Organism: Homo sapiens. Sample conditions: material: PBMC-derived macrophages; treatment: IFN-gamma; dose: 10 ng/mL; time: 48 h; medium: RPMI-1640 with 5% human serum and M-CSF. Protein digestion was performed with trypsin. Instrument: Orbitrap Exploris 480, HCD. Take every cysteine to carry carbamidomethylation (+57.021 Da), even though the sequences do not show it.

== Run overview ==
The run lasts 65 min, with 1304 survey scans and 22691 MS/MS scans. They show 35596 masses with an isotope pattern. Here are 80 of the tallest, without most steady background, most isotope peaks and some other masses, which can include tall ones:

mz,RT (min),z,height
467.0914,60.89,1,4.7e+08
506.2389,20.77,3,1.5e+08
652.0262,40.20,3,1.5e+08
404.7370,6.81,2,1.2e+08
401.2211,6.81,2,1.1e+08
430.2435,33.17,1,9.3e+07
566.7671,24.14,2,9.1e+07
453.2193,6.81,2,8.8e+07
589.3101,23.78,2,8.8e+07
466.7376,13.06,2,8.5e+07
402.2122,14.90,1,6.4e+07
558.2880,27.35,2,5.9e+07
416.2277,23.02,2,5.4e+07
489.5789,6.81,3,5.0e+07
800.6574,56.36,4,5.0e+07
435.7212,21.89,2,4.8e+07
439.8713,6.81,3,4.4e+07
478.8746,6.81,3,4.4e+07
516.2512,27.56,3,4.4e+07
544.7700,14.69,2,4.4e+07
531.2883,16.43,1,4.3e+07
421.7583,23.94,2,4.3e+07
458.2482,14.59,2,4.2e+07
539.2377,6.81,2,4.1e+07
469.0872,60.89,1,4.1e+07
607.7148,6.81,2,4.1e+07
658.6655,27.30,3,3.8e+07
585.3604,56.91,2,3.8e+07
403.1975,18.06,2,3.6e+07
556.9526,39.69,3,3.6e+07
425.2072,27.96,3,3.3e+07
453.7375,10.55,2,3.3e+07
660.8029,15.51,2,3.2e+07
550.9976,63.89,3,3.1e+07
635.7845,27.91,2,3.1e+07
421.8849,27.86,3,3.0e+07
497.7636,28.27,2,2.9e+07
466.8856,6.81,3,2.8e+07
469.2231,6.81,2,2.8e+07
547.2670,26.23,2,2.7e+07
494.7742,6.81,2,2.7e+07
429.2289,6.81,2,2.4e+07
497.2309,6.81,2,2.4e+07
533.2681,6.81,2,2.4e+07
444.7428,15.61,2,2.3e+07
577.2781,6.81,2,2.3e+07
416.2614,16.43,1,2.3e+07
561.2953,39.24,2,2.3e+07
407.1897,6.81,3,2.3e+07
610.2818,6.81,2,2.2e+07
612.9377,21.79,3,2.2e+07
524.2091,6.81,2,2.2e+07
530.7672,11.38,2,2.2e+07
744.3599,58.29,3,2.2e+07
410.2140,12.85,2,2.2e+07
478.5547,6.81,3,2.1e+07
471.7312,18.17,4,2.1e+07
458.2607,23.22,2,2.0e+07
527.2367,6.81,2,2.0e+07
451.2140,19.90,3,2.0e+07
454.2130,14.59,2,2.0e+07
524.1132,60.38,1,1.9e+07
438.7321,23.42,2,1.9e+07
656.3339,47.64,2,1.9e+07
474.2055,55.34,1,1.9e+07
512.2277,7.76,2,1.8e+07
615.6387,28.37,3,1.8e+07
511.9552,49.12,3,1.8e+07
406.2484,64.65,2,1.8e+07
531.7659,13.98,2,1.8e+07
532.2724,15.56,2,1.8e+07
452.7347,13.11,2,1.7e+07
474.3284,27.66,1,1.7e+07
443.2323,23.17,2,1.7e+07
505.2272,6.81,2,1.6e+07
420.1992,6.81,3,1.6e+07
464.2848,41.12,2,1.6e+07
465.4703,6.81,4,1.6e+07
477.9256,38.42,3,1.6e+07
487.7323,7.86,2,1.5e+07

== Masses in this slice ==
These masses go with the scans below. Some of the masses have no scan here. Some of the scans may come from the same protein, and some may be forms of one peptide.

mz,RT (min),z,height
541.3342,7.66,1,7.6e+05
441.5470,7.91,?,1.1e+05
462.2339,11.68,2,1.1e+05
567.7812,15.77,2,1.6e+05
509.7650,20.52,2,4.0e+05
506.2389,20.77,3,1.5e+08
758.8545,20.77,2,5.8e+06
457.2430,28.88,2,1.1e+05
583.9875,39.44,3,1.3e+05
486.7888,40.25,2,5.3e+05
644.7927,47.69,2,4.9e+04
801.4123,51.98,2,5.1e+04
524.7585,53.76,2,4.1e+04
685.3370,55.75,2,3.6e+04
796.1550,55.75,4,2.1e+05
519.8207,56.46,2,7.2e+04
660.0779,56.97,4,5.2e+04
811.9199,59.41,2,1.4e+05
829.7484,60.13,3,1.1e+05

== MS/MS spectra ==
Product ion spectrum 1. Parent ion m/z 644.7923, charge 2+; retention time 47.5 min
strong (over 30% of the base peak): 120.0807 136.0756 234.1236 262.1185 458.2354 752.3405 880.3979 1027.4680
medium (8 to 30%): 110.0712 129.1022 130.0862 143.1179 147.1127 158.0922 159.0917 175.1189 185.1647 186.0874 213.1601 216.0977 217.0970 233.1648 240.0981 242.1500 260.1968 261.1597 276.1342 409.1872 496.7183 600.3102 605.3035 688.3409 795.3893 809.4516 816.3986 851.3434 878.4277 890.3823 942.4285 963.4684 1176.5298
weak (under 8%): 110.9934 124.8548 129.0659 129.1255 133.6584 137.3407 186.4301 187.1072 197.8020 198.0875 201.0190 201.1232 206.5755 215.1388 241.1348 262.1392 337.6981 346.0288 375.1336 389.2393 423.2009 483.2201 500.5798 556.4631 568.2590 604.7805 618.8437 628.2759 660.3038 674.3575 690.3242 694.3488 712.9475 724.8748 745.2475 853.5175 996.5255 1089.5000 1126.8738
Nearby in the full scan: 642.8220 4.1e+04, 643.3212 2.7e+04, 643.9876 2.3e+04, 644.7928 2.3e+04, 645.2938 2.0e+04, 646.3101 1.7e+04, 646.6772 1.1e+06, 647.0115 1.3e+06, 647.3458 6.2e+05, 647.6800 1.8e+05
Fragment assignments: 175.1189: y1 +R; 458.2354: y4 +PAD; 605.3035: y5 +F; 752.3405: y6 +M(+15.99); 880.3979: y7 +Q; 1027.4680: y8 +F; 262.1185: b2 +NF; 409.1872: b3 +F; 158.0922: y1-NH3; 688.3409: y6-CH4SO; 816.3986: y7-CH4SO; 963.4684: y8-CH4SO; 234.1236: a2; 276.1342: int FQ; 423.2009: int FFQ; 120.0807: imm F
Likeliest peptide: NFFQM(+15.99)FPADR (prob. 99%)
From: 1-phosphatidylinositol 4,5-bisphosphate phosphodiesterase beta-2 (PLCB2, Q00722)

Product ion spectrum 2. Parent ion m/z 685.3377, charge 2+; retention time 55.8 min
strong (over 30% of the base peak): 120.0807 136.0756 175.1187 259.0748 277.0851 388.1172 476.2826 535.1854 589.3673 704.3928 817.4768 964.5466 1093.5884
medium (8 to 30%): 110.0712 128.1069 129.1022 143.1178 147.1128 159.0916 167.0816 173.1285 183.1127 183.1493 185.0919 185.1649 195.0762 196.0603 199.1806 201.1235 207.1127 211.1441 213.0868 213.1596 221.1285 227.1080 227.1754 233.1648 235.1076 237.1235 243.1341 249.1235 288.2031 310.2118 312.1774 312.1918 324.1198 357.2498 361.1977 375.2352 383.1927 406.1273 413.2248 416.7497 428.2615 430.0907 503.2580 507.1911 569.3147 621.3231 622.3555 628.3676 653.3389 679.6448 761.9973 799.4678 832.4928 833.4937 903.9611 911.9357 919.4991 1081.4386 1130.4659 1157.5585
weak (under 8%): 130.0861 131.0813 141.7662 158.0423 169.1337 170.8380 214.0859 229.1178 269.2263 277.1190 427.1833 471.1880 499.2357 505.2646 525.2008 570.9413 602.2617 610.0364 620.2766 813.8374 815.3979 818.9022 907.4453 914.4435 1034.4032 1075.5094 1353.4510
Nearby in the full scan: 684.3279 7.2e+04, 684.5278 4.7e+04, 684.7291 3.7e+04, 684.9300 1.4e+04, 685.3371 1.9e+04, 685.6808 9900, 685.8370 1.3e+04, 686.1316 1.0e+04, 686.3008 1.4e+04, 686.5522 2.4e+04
Fragment assignments: 175.1187: y1 +R; 288.2031: y2 +I; 375.2352: y3 +S; 476.2826: y4 +T; 589.3673: y5 +I; 704.3928: y6 +D; 817.4768: y7 +L; 964.5466: y8 +F; 1093.5884: y9 +E; 277.0851: b2 +EM(+15.99); 406.1273: b3 +E; 799.4678: y7-H2O; 213.0868: b2-CH4SO; 259.0748: b2-H2O; 388.1172: b3-H2O; 535.1854: b4-H2O; 653.3389: prec-CH4SO²⁺; 173.1285: int SI-CO; 183.1127: int SI-H2O; 201.1235: int SI; 229.1178: int LD; 249.1235: int EF-CO; 277.1190: int EF; 120.0807: imm F
Likeliest peptide: EM(+15.99)EFLDITSIR (prob. 99%)
From: 1-phosphatidylinositol 4,5-bisphosphate phosphodiesterase beta-2 (PLCB2, Q00722)

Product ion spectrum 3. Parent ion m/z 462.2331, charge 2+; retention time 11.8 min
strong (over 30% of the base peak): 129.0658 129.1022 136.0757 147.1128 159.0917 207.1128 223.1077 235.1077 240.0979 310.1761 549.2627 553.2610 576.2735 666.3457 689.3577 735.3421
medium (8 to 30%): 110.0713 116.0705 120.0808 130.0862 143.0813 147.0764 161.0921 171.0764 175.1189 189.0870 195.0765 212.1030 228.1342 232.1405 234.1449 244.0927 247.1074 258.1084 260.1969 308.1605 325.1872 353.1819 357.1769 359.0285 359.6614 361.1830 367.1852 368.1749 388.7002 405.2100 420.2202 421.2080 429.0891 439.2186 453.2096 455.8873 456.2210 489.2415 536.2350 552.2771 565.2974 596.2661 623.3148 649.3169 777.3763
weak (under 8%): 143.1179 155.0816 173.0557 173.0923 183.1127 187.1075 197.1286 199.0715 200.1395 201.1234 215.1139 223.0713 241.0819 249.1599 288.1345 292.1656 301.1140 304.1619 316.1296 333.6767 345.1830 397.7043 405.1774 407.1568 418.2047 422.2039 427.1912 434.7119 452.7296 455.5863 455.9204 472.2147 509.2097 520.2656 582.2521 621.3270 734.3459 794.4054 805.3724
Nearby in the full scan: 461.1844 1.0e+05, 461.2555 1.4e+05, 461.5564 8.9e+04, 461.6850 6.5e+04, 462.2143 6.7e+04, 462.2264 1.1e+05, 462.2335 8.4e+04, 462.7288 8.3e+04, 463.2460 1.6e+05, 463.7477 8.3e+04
Fragment assignments: 175.1189: y1 +R; 304.1619: y2 +E; 361.1830: y3 +G; 489.2415: y4 +Q; 576.2735: y5 +S; 689.3577: y6 +L; 345.1830: y6²⁺; 235.1077: b2 +AY; 472.2147: y4-NH3; 418.2047: y7-NH3²⁺; 207.1128: a2; 136.0757: imm Y
Likeliest peptide: AYLSQGER (prob. 99%)
From: 1-phosphatidylinositol 4,5-bisphosphate phosphodiesterase beta-2 (PLCB2, Q00722)
Looks chimeric with: GDQAFTER, charge 2, m/z 462.21; its peaks: 173.0557: b2; 301.1140: b3; 405.2100: y3; 552.2771: y4; 623.3148: y5

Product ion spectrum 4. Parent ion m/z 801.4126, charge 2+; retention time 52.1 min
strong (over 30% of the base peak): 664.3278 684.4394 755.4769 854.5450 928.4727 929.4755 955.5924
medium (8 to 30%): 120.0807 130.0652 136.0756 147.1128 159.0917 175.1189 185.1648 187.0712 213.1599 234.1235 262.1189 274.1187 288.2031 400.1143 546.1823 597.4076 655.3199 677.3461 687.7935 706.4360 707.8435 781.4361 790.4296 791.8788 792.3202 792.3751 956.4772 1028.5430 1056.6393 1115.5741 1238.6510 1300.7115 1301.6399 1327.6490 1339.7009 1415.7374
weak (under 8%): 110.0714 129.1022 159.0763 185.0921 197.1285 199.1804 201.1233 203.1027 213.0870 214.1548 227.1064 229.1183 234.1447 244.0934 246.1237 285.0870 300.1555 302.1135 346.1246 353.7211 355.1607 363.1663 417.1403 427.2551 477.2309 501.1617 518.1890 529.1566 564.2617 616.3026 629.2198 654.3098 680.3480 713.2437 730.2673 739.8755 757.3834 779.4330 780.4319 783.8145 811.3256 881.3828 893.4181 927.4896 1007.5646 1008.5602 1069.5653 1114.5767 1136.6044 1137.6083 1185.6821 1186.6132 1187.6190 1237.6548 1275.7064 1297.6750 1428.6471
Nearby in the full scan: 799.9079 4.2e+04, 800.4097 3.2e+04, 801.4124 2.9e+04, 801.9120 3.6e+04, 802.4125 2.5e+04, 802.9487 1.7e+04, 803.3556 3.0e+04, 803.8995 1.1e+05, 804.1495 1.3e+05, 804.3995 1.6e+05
Fragment assignments: 175.1189: y1 +R; 288.2031: y2 +L; 597.4076: y5 +PVI; 684.4394: y6 +S; 755.4769: y7 +A; 854.5450: y8 +V; 955.5924: y9 +T; 1056.6393: y10 +T; 1185.6821: y11 +E; 1300.7115: y12 +D; 1415.7374: y13 +D; 302.1135: b2 +WD; 417.1403: b3 +D; 546.1823: b4 +E; 629.2198: b5-H2O; 730.2673: b6-H2O; 274.1187: a2; 518.1890: a4; 346.1246: int DET; 159.0917: imm W
Likeliest peptide: WDDETTVASPVILR (prob. 99%)
From: 1-phosphatidylinositol 4,5-bisphosphate phosphodiesterase beta-2 (PLCB2, Q00722)

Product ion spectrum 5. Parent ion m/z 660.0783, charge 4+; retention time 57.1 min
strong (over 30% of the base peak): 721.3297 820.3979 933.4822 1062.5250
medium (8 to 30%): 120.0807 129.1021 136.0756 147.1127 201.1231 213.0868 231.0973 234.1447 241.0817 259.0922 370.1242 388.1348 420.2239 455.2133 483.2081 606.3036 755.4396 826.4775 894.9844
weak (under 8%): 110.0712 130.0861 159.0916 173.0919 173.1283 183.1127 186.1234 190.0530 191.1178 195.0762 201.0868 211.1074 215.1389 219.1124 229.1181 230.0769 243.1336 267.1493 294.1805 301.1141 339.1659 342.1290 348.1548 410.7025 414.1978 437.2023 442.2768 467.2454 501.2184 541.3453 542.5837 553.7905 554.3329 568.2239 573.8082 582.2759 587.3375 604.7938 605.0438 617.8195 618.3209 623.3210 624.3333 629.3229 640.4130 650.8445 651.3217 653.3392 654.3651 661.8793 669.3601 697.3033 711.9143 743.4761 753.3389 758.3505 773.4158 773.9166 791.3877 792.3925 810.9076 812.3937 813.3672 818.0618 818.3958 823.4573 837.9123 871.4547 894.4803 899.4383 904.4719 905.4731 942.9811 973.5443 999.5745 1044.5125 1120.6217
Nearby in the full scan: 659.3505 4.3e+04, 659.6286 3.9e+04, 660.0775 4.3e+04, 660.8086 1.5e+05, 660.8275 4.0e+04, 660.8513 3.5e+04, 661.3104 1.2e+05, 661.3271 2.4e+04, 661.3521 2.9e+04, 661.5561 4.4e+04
Fragment assignments: 147.1127: y1 +K; 294.1805: y2 +F; 554.3329: y4 +IF; 669.3601: y5 +D; 871.4547: y7 +TT; 837.9123: y14²⁺; 942.9811: y16²⁺ +PI; 818.0618: y21³⁺; 186.1234: b2 +GK; 753.3389: b7; 129.1021: y1-H2O; 130.0861: y1-NH3; 110.0712: imm H; 120.0807: imm F; 818.3958: y21³⁺ 13C
Likeliest peptide: GKPPDEEPIITHGFTM(+15.99)TTDIFFK (prob. 90%)
From: 1-phosphatidylinositol 4,5-bisphosphate phosphodiesterase beta-2 (PLCB2, Q00722)
Looks chimeric with: EEEIVDWWSK, charge 2, m/z 660.81; its peaks: 234.1447: y2; 259.0922: b2; 388.1348: b3; 420.2239: y3; 501.2184: b4; 606.3036: y4; 721.3297: y5; 820.3979: y6; 933.4822: y7; 1062.5250: y8

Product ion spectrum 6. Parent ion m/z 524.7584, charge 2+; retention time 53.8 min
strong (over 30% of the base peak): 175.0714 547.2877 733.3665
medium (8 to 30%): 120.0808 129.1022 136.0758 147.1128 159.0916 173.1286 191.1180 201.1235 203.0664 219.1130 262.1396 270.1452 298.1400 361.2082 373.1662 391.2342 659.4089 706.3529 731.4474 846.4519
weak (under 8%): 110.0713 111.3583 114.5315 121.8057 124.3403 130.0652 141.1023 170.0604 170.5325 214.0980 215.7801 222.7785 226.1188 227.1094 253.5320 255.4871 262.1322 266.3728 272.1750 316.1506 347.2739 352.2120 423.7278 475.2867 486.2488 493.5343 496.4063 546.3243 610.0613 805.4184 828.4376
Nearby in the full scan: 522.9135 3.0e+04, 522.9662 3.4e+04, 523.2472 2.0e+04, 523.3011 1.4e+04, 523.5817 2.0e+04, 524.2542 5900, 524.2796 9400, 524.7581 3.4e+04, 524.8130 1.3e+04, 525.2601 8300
Fragment assignments: 147.1128: y1 +K; 262.1396: y2 +D; 361.2082: y3 +V; 547.2877: y4 +W; 733.3665: y5 +W; 846.4519: y6 +I; 423.7278: y6²⁺; 203.0664: b2 +DS; 316.1506: b3 +I; 129.1022: y1-H2O; 828.4376: y6-H2O; 298.1400: b3-H2O; 175.0714: a2; 173.1286: int SI-CO; 201.1235: int SI; 373.1662: int WW; 486.2488: int IWW; 159.0916: imm W
Likeliest peptide: DSIWWVDK (prob. 99%)
From: Transcription factor PU.1 (SPI1, P17947)

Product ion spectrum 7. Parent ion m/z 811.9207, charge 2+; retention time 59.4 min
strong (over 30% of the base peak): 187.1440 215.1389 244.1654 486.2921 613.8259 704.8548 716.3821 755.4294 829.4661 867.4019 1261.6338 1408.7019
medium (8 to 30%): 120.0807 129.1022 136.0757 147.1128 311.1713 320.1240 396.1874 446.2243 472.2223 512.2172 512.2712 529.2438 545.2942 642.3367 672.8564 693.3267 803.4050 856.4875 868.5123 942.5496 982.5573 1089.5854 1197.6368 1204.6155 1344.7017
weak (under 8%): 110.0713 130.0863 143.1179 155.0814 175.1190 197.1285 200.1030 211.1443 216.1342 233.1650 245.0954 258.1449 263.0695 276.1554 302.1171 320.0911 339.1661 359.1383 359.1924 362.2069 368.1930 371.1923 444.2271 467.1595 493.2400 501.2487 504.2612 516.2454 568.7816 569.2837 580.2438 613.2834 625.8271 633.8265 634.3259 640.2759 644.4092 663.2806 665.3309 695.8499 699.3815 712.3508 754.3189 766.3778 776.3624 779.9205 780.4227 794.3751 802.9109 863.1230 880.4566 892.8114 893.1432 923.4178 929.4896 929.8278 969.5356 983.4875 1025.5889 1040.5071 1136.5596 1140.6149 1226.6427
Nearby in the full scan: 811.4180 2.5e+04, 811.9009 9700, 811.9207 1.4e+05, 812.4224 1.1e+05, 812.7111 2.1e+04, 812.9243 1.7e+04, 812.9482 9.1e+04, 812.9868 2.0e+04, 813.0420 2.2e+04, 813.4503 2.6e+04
Fragment assignments: 147.1128: y1 +K; 276.1554: y2 +E; 486.2921: y4 +PL; 716.3821: y6 +TE; 829.4661: y7 +L; 942.5496: y8 +L; 1089.5854: y9 +M(+15.99); 545.2942: y9²⁺; 1204.6155: y10 +D; 1261.6338: y11 +G; 1408.7019: y12 +F; 704.8548: y12²⁺; 215.1389: b2 +TI; 362.2069: b3 +F; 794.3751: b7; 129.1022: y1-H2O; 130.0863: y1-NH3; 258.1449: y2-H2O; 1025.5889: y9-CH4SO; 1140.6149: y10-CH4SO; 1197.6368: y11-CH4SO; 1344.7017: y12-CH4SO; 672.8564: y12-CH4SO²⁺; 695.8499: y12-H2O²⁺; 197.1285: b2-H2O; 516.2454: b5-H2O; 663.2806: b6-H2O; 776.3624: b7-H2O; 187.1440: a2; 766.3778: a7; 779.9205: prec-CH4SO²⁺; 802.9109: prec-H2O²⁺; 803.4050: prec-NH3²⁺; 211.1443: int PL; 263.0695: int DM(+15.99); 320.0911: int GDM(+15.99); 320.1240: int FGD; 467.1595: int FGDM(+15.99); 120.0807: imm F; 780.4227: prec-CH4SO²⁺ 13C
Likeliest peptide: TIFGDM(+15.99)LLTEPLEK (prob. 99%)
From: 1-phosphatidylinositol 4,5-bisphosphate phosphodiesterase beta-2 (PLCB2, Q00722)

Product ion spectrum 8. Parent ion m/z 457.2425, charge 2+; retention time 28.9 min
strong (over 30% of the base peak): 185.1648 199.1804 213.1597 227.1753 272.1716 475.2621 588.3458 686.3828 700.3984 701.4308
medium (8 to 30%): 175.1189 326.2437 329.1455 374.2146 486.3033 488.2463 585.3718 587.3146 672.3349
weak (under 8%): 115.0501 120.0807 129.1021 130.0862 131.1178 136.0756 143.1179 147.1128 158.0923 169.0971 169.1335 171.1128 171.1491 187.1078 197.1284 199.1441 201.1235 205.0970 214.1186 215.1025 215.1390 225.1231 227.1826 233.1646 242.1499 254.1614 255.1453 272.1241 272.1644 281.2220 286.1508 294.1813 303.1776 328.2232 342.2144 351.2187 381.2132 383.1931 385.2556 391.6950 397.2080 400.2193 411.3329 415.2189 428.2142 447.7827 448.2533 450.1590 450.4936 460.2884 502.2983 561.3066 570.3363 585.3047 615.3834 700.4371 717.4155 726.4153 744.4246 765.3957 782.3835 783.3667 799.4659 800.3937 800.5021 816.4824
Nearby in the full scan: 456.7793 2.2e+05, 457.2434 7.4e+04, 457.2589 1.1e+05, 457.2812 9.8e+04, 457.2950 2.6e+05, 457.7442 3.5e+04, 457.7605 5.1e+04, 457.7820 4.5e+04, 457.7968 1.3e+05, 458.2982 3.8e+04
Fragment assignments: 147.1128: y1 +K; 294.1813: y2 +F; 381.2132: y3 +S; 585.3047: y5 +GF; 672.3349: y6 +S; 800.3937: y7 +Q; 242.1499: b2 +IQ; 129.1021: y1-H2O; 130.0862: y1-NH3; 782.3835: y7-H2O; 783.3667: y7-NH3; 391.6950: y7-H2O²⁺; 225.1231: b2-NH3; 120.0807: imm F
Likeliest peptide: IQSGFSFK (prob. 90%)
From: Regulator of microtubule dynamics protein 3 (RMDN3, Q96TC7)
Looks chimeric with: GGVDVTLPR, charge 2, m/z 457.26; its peaks: 115.0501: b2; 175.1189: y1; 214.1186: b3; 272.1716: y2; 329.1455: b4; 385.2556: y3; 428.2142: b5; 486.3033: y4; 585.3718: y5; 700.3984: y6; 799.4659: y7

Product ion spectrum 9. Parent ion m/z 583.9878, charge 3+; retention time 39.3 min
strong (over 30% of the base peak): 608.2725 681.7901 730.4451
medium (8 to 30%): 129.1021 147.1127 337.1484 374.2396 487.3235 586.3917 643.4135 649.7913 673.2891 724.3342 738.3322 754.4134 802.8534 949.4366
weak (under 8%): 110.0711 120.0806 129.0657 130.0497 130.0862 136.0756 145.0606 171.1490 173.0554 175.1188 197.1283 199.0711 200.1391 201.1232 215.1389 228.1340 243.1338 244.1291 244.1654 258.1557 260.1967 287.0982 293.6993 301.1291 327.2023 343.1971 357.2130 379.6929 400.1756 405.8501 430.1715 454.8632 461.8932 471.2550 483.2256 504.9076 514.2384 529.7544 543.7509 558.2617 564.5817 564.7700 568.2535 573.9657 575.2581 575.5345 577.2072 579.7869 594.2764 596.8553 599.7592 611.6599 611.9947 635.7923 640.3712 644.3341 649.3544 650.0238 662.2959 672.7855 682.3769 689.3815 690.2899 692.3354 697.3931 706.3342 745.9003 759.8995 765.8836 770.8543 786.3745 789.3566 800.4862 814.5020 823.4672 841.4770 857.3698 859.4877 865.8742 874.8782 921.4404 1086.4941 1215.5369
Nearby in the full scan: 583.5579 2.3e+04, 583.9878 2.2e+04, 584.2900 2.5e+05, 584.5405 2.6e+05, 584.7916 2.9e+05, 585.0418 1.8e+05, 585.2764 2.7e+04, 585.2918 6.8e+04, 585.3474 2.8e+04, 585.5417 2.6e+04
Fragment assignments: 147.1127: y1 +K; 260.1967: y2 +I; 487.3235: y4 +QV; 244.1654: y4²⁺; 586.3917: y5 +V; 293.6993: y5²⁺; 814.5020: y7 +EV; 596.8553: y10²⁺ +HIQ; 640.3712: y11²⁺ +S; 697.3931: y12²⁺ +N; 754.4134: y13²⁺ +N; 243.1338: b2 +EI; 129.1021: y1-H2O; 130.0862: y1-NH3; 745.9003: y13-NH3²⁺; 215.1389: a2; 110.0711: imm H
Likeliest peptide: EINNSHIQEVVQVIK (prob. 99%)
From: 1-phosphatidylinositol 4,5-bisphosphate phosphodiesterase beta-2 (PLCB2, Q00722)
Looks chimeric with: TREGNDLYHEM(+15.99)IESGVINLK, charge 4, m/z 584.29; its peaks: 258.1557: b2; 374.2396: y3; 558.2617: b5; 643.4135: y6; 673.2891: b6; 730.4451: y7; 786.3745: b7; 859.4877: y8; 949.4366: b8; 1086.4941: b9; 1215.5369: b10

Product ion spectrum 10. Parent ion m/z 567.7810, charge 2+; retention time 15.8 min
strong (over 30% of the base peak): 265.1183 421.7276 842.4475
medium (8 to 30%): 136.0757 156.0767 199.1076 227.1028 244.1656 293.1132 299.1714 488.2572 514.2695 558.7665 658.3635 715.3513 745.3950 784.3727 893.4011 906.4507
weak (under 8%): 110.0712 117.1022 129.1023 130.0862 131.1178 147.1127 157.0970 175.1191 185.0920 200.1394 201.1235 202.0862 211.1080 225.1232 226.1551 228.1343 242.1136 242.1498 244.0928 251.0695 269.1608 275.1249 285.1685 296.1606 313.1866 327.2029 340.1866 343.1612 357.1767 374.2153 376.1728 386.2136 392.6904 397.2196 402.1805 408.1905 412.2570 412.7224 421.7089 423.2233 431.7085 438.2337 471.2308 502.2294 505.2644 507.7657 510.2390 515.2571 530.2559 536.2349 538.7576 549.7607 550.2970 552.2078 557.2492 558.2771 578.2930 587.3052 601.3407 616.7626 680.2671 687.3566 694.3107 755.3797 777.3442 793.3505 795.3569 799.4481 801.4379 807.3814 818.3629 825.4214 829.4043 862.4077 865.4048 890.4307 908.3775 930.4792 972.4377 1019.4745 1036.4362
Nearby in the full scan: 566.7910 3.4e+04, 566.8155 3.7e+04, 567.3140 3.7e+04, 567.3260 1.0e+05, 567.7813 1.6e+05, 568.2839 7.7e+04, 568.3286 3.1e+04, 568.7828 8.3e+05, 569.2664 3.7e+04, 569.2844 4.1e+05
Fragment assignments: 175.1191: y1 +R; 374.2153: y3 +AQ; 488.2572: y4 +N; 601.3407: y5 +I; 658.3635: y6 +G; 745.3950: y7 +S; 842.4475: y8 +P; 421.7276: y8²⁺; 293.1132: b2 +YE; 285.1685: y2-H2O; 471.2308: y4-NH3; 825.4214: y8-NH3; 412.7224: y8-H2O²⁺; 265.1183: a2; 157.0970: int PS-CO; 185.0920: int PS; 199.1076: int EP-CO; 200.1394: int IN-CO; 227.1028: int EP; 228.1343: int IN; 242.1136: int PSG; 299.1714: int INA; 136.0757: imm Y
Likeliest peptide: YEPSGINAQR (prob. 99%)
From: 1-phosphatidylinositol 4,5-bisphosphate phosphodiesterase beta-2 (PLCB2, Q00722)

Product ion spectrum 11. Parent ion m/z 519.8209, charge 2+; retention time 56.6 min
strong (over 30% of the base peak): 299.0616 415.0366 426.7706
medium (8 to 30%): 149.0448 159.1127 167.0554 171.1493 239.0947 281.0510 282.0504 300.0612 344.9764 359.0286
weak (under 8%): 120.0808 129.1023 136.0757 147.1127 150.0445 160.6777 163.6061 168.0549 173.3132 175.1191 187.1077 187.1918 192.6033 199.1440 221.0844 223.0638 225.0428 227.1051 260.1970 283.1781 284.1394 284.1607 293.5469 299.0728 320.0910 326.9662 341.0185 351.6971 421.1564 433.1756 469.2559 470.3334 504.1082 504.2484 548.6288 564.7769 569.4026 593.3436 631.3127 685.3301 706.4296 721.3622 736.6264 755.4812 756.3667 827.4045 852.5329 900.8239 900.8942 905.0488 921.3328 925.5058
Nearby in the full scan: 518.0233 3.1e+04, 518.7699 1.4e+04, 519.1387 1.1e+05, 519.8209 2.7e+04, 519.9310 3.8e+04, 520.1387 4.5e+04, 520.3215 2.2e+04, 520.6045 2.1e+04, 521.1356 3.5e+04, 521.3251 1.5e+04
Fragment assignments: 147.1127: y1 +K; 260.1970: y2 +L; 470.3334: y4 +PI; 569.4026: y5 +V; 755.4812: y6 +W; 852.5329: y7 +P; 426.7706: y7²⁺; 187.1077: b2 +SV; 284.1607: b3 +P; 129.1023: y1-H2O; 159.1127: a2
Likeliest peptide: SVPWVPILK (prob. 99%)
From: Sialin (SLC17A5, Q9NRA2)

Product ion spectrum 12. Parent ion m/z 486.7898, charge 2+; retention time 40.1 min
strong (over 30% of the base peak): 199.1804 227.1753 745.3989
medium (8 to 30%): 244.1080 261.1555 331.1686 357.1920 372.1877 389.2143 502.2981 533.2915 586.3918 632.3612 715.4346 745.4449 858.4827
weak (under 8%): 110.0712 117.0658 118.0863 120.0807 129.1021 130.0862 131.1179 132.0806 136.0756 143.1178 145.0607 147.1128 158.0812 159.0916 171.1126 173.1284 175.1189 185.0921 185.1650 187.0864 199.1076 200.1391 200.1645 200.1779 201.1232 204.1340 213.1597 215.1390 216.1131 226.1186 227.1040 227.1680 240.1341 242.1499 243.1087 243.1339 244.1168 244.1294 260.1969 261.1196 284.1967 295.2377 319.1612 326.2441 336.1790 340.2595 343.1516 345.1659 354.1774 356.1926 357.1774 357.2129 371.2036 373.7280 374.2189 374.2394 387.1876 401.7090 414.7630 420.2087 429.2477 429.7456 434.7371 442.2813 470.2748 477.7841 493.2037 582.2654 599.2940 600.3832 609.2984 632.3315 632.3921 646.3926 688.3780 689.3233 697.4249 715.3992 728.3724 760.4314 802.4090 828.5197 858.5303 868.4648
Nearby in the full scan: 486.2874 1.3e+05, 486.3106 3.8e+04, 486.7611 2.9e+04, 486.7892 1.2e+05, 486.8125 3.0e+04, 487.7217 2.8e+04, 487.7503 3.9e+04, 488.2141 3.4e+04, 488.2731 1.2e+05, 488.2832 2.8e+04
Fragment assignments: 147.1128: y1 +K; 260.1969: y2 +L; 374.2394: y3 +N; 586.3918: y5 +VL; 715.4346: y6 +E; 828.5197: y7 +L; 414.7630: y7²⁺; 145.0607: b2 +GS; 387.1876: b4 +LE; 129.1021: y1-H2O; 130.0862: y1-NH3; 357.2129: y3-NH3; 697.4249: y6-H2O; 240.1341: b3-H2O; 117.0658: a2; 477.7841: prec-H2O²⁺
Likeliest peptide: GSLEVLNLK (prob. 90%)
From: Ribosome maturation protein SBDS (SBDS, Q9Y3A5)
Looks chimeric with: LLGWIQNK, charge 2, m/z 486.29; its peaks: 227.1753: b2; 261.1555: y2; 284.1967: b3; 389.2143: y3; 470.2748: b4; 502.2981: y4; 688.3780: y5; 745.3989: y6; 858.4827: y7

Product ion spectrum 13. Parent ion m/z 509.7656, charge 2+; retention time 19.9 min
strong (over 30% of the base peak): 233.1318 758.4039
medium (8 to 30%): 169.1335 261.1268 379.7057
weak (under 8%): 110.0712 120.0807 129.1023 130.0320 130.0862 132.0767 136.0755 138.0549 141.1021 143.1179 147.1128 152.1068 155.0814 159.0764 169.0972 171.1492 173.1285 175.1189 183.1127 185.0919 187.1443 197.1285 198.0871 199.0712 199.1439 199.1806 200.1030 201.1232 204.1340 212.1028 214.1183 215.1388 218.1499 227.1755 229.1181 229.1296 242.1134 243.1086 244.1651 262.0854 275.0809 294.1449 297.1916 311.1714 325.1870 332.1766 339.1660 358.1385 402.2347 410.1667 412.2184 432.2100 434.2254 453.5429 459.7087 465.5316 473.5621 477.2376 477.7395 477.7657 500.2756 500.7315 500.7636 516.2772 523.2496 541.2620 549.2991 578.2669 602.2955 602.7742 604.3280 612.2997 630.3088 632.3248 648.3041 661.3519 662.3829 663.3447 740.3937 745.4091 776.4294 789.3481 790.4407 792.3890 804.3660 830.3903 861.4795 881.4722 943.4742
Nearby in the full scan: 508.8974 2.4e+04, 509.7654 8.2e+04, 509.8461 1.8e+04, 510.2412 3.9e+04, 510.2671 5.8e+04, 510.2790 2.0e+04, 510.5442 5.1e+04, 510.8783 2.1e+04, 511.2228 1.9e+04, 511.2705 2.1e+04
Fragment assignments: 147.1128: y1 +K; 218.1499: y2 +A; 434.2254: y4 +SE; 604.3280: y6 +GL; 661.3519: y7 +G; 758.4039: y8 +P; 379.7057: y8²⁺; 261.1268: b2 +M(+15.99)I; 129.1023: y1-H2O; 130.0862: y1-NH3; 201.1232: y2-NH3; 740.3937: y8-H2O; 197.1285: b2-CH4SO; 233.1318: a2; 477.7657: prec-CH4SO²⁺; 500.7636: prec-H2O²⁺; 155.0814: int PG; 212.1028: int PGG; 325.1870: int IPGG; 412.2184: int PGGLS; 541.2620: int PGGLSE
Likeliest peptide: M(+15.99)IPGGLSEAK (prob. 99%)
From: Cystatin-A (CSTA, P01040)

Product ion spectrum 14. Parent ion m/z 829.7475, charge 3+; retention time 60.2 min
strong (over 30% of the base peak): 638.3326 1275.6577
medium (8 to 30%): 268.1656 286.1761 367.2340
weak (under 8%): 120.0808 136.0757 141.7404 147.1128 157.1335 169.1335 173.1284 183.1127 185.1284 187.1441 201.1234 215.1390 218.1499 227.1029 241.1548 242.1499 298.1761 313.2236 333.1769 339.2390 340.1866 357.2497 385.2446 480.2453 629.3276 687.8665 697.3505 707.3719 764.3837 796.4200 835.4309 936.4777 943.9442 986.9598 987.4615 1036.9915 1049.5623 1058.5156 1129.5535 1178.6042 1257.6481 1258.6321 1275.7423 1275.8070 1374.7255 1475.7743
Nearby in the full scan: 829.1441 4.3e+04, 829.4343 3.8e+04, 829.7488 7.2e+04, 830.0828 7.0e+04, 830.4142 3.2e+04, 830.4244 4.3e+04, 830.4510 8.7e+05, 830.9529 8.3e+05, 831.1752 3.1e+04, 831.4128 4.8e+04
Fragment assignments: 147.1128: y1 +K; 986.9598: y17²⁺; 215.1390: b2 +TL; 298.1761: b3-H2O; 987.4615: b18-NH3²⁺; 1036.9915: b19-NH3²⁺; 187.1441: a2; 120.0808: imm F; 136.0757: imm Y
Likeliest peptide: TLTVVSGPDM(+15.99)VDLTFHNFVSYK at M+1 (prob. 35%)
From: 1-phosphatidylinositol 4,5-bisphosphate phosphodiesterase beta-2 (PLCB2, Q00722), if the peptide is right

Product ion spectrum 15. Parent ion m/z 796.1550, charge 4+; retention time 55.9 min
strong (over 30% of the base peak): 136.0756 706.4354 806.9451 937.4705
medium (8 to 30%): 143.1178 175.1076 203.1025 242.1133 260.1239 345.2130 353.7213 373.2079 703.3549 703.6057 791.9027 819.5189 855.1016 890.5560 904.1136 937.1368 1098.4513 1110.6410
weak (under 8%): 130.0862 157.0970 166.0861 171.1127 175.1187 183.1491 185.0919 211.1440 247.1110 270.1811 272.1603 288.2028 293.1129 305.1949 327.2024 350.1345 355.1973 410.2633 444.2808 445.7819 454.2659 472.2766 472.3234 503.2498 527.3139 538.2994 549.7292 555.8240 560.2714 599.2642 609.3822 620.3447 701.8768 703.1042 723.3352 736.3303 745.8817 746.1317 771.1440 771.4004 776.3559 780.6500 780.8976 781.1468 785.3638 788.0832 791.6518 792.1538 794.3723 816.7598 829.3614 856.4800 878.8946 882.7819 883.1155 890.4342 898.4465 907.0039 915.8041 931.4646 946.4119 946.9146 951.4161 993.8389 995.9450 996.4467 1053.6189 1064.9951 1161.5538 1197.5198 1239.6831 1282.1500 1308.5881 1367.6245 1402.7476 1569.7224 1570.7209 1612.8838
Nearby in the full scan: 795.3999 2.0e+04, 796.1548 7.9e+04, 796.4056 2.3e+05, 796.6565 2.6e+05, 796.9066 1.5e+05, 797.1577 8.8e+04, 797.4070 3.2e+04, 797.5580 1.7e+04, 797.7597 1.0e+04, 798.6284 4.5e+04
Fragment assignments: 175.1187: y1 +R; 288.2028: y2 +L; 472.3234: y4 +AI; 609.3822: y5 +H; 305.1949: y5²⁺; 706.4354: y6 +P; 353.7213: y6²⁺; 819.5189: y7 +L; 410.2633: y7²⁺; 890.5560: y8 +A; 445.7819: y8²⁺; 1053.6189: y9 +Y; 527.3139: y9²⁺; 1110.6410: y10 +G; 555.8240: y10²⁺; 1239.6831: y11 +E; 620.3447: y11²⁺; 1402.7476: y12 +Y; 701.8768: y12²⁺; 1612.8838: y14 +PI; 806.9451: y14²⁺; 538.2994: y14³⁺; 856.4800: y15²⁺ +V; 907.0039: y16²⁺ +T; 816.7598: y23³⁺; 1282.1500: y24²⁺ +D; 855.1016: y24³⁺; 937.1368: y26³⁺ +VM(+15.99); 993.8389: y28³⁺ +GI; 203.1025: b2 +TT; 260.1239: b3 +G; 373.2079: b4 +I; 472.2766: b5 +V; 1569.7224: b16; 785.3638: b16²⁺; 890.4342: b18²⁺ +PI; 1064.9951: b21²⁺ +YEG; 185.0919: b2-H2O; 242.1133: b3-H2O; 355.1973: b4-H2O; 454.2659: b5-H2O; 776.3559: b16-H2O²⁺; 175.1076: a2; 345.2130: a4; 444.2808: a5; 791.6518: prec-H2O⁴⁺; 791.9027: prec-NH3⁴⁺; 143.1178: int GI-CO; 157.0970: int GV; 171.1127: int GI; 183.1491: int PI-CO; 211.1440: int PI; 247.1110: int VM(+15.99); 270.1811: int GIV; 272.1603: int TGI; 293.1129: int YE; 350.1345: int YEG; 503.2498: int PIYE; 560.2714: int PIYEG; 723.3352: int PIYEGY; 136.0756: imm Y; 792.1538: prec-NH3⁴⁺ 13C; 937.4705: y26³⁺ 13C; 1570.7209: b16 13C
Likeliest peptide: TTGIVM(+15.99)DSGD(-18.01)GVTHTVPIYEGYALPHAILR (prob. 35%) / TTGIVM(+15.99)D(-18.01)SGDGVTHTVPIYEGYALPHAILR (prob. 35%) / TTGIVM(+15.99)DSGDGVT(-18.01)HTVPIYEGYALPHAILR (prob. 10%) / TTGIVM(+15.99)DS(-18.01)GDGVTHTVPIYEGYALPHAILR (prob. 5%)
From: Actin, cytoplasmic 1 (ACTB, P60709) (or a close relative)

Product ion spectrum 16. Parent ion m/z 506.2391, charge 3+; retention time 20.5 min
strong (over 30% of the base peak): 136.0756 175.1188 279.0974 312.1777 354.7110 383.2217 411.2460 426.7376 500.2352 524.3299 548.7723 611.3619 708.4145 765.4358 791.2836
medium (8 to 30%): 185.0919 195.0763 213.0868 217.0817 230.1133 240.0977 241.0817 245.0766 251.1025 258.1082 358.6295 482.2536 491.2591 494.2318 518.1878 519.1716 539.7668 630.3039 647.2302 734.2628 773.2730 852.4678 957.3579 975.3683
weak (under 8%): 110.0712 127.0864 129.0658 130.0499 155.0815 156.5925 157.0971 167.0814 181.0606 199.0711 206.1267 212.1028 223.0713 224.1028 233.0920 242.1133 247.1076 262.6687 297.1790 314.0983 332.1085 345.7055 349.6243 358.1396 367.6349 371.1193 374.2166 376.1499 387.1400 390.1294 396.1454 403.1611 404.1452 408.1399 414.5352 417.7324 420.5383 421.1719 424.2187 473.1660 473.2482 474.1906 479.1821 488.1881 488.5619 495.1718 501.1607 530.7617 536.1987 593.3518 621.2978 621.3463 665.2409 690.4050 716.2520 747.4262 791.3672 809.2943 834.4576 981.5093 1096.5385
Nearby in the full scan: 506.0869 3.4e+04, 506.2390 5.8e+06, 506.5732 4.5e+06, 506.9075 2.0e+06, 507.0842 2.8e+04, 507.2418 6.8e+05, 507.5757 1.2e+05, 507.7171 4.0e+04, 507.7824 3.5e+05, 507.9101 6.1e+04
Fragment assignments: 175.1188: y1 +R; 312.1777: y2 +H; 156.5925: y2²⁺; 411.2460: y3 +V; 206.1267: y3²⁺; 524.3299: y4 +I; 262.6687: y4²⁺; 611.3619: y5 +S; 708.4145: y6 +P; 354.7110: y6²⁺; 765.4358: y7 +G; 383.2217: y7²⁺; 852.4678: y8 +S; 426.7376: y8²⁺; 981.5093: y9 +E; 491.2591: y9²⁺; 1096.5385: y10 +D; 548.7723: y10²⁺; 630.3039: y11²⁺ +Y; 420.5383: y11³⁺; 258.1082: b2 +QE; 421.1719: b3 +Y; 536.1987: b4 +D; 665.2409: b5 +E; 809.2943: b7 +SG; 593.3518: y5-H2O; 297.1790: y5-H2O²⁺; 690.4050: y6-H2O; 345.7055: y6-H2O²⁺; 747.4262: y7-H2O; 374.2166: y7-H2O²⁺; 834.4576: y8-H2O; 417.7324: y8-H2O²⁺; 482.2536: y9-H2O²⁺; 539.7668: y10-H2O²⁺; 621.2978: y11-H2O²⁺; 240.0977: b2-H2O; 241.0817: b2-NH3; 403.1611: b3-H2O; 404.1452: b3-NH3; 518.1878: b4-H2O; 519.1716: b4-NH3; 647.2302: b5-H2O; 734.2628: b6-H2O; 791.2836: b7-H2O; 975.3683: b9-H2O; 230.1133: a2; 500.2352: prec-H2O³⁺; 127.0864: int GP-CO; 155.0815: int GP; 157.0971: int PS-CO; 167.0814: int PS-H2O; 185.0919: int PS; 199.0711: int ES-H2O; 217.0817: int ES; 224.1028: int SGP-H2O; 242.1133: int SGP; 245.0766: int DE; 251.1025: int YD-CO; 279.0974: int YD; 314.0983: int DES-H2O; 332.1085: int DES; 390.1294: int EYD-H2O; 408.1399: int EYD; 495.1718: int YDES; 110.0712: imm H; 136.0756: imm Y
Likeliest peptide: QEYDESGPSIVHR (prob. 99%)
From: Actin, cytoplasmic 1 (ACTB, P60709) (or a close relative)

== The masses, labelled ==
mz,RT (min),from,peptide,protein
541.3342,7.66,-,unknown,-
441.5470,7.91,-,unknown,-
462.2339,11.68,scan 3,AYLSQGER,PLCB2
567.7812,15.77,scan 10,YEPSGINAQR,PLCB2
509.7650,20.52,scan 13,M(+15.99)IPGGLSEAK,CSTA
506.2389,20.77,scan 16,QEYDESGPSIVHR,ACTB (or a close relative)
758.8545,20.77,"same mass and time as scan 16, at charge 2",QEYDESGPSIVHR,ACTB (or a close relative)
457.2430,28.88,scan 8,IQSGFSFK,RMDN3
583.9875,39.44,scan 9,EINNSHIQEVVQVIK,PLCB2
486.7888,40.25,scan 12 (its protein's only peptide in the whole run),GSLEVLNLK,SBDS (rests on one peptide)
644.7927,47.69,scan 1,NFFQM(+15.99)FPADR,PLCB2
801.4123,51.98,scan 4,WDDETTVASPVILR,PLCB2
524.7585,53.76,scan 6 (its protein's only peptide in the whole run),DSIWWVDK,SPI1 (rests on one peptide)
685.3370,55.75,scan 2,EM(+15.99)EFLDITSIR,PLCB2
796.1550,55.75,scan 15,TTGIVM(+15.99)DSGD(-18.01)GVTHTVPIYEGYALPHAILR (site uncertain),ACTB (or a close relative)
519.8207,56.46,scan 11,SVPWVPILK,SLC17A5
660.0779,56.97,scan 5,GKPPDEEPIITHGFTM(+15.99)TTDIFFK,PLCB2
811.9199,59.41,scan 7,TIFGDM(+15.99)LLTEPLEK,PLCB2
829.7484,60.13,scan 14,TLTVVSGPDM(+15.99)VDLTFHNFVSYK at M+1 (only a guess),"PLCB2, if the peptide is right"

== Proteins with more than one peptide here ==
- Scans 1, 2, 3, 4, 5, 7, 9 and 10: 8 peptides of 1-phosphatidylinositol 4,5-bisphosphate phosphodiesterase beta-2 (PLCB2, Q00722). These scans cover residues 15-22, 26-39, 55-65, 169-178, 274-283, 363-385, 426-439 and 1074-1088 of its 1185 residues. Scan 14 may belong here too.
- Scans 15 and 16: 2 peptides of Actin, cytoplasmic 1 (ACTB, P60709). These scans cover residues 148-177 and 360-372 of its 375 residues. Each could also come from a close relative.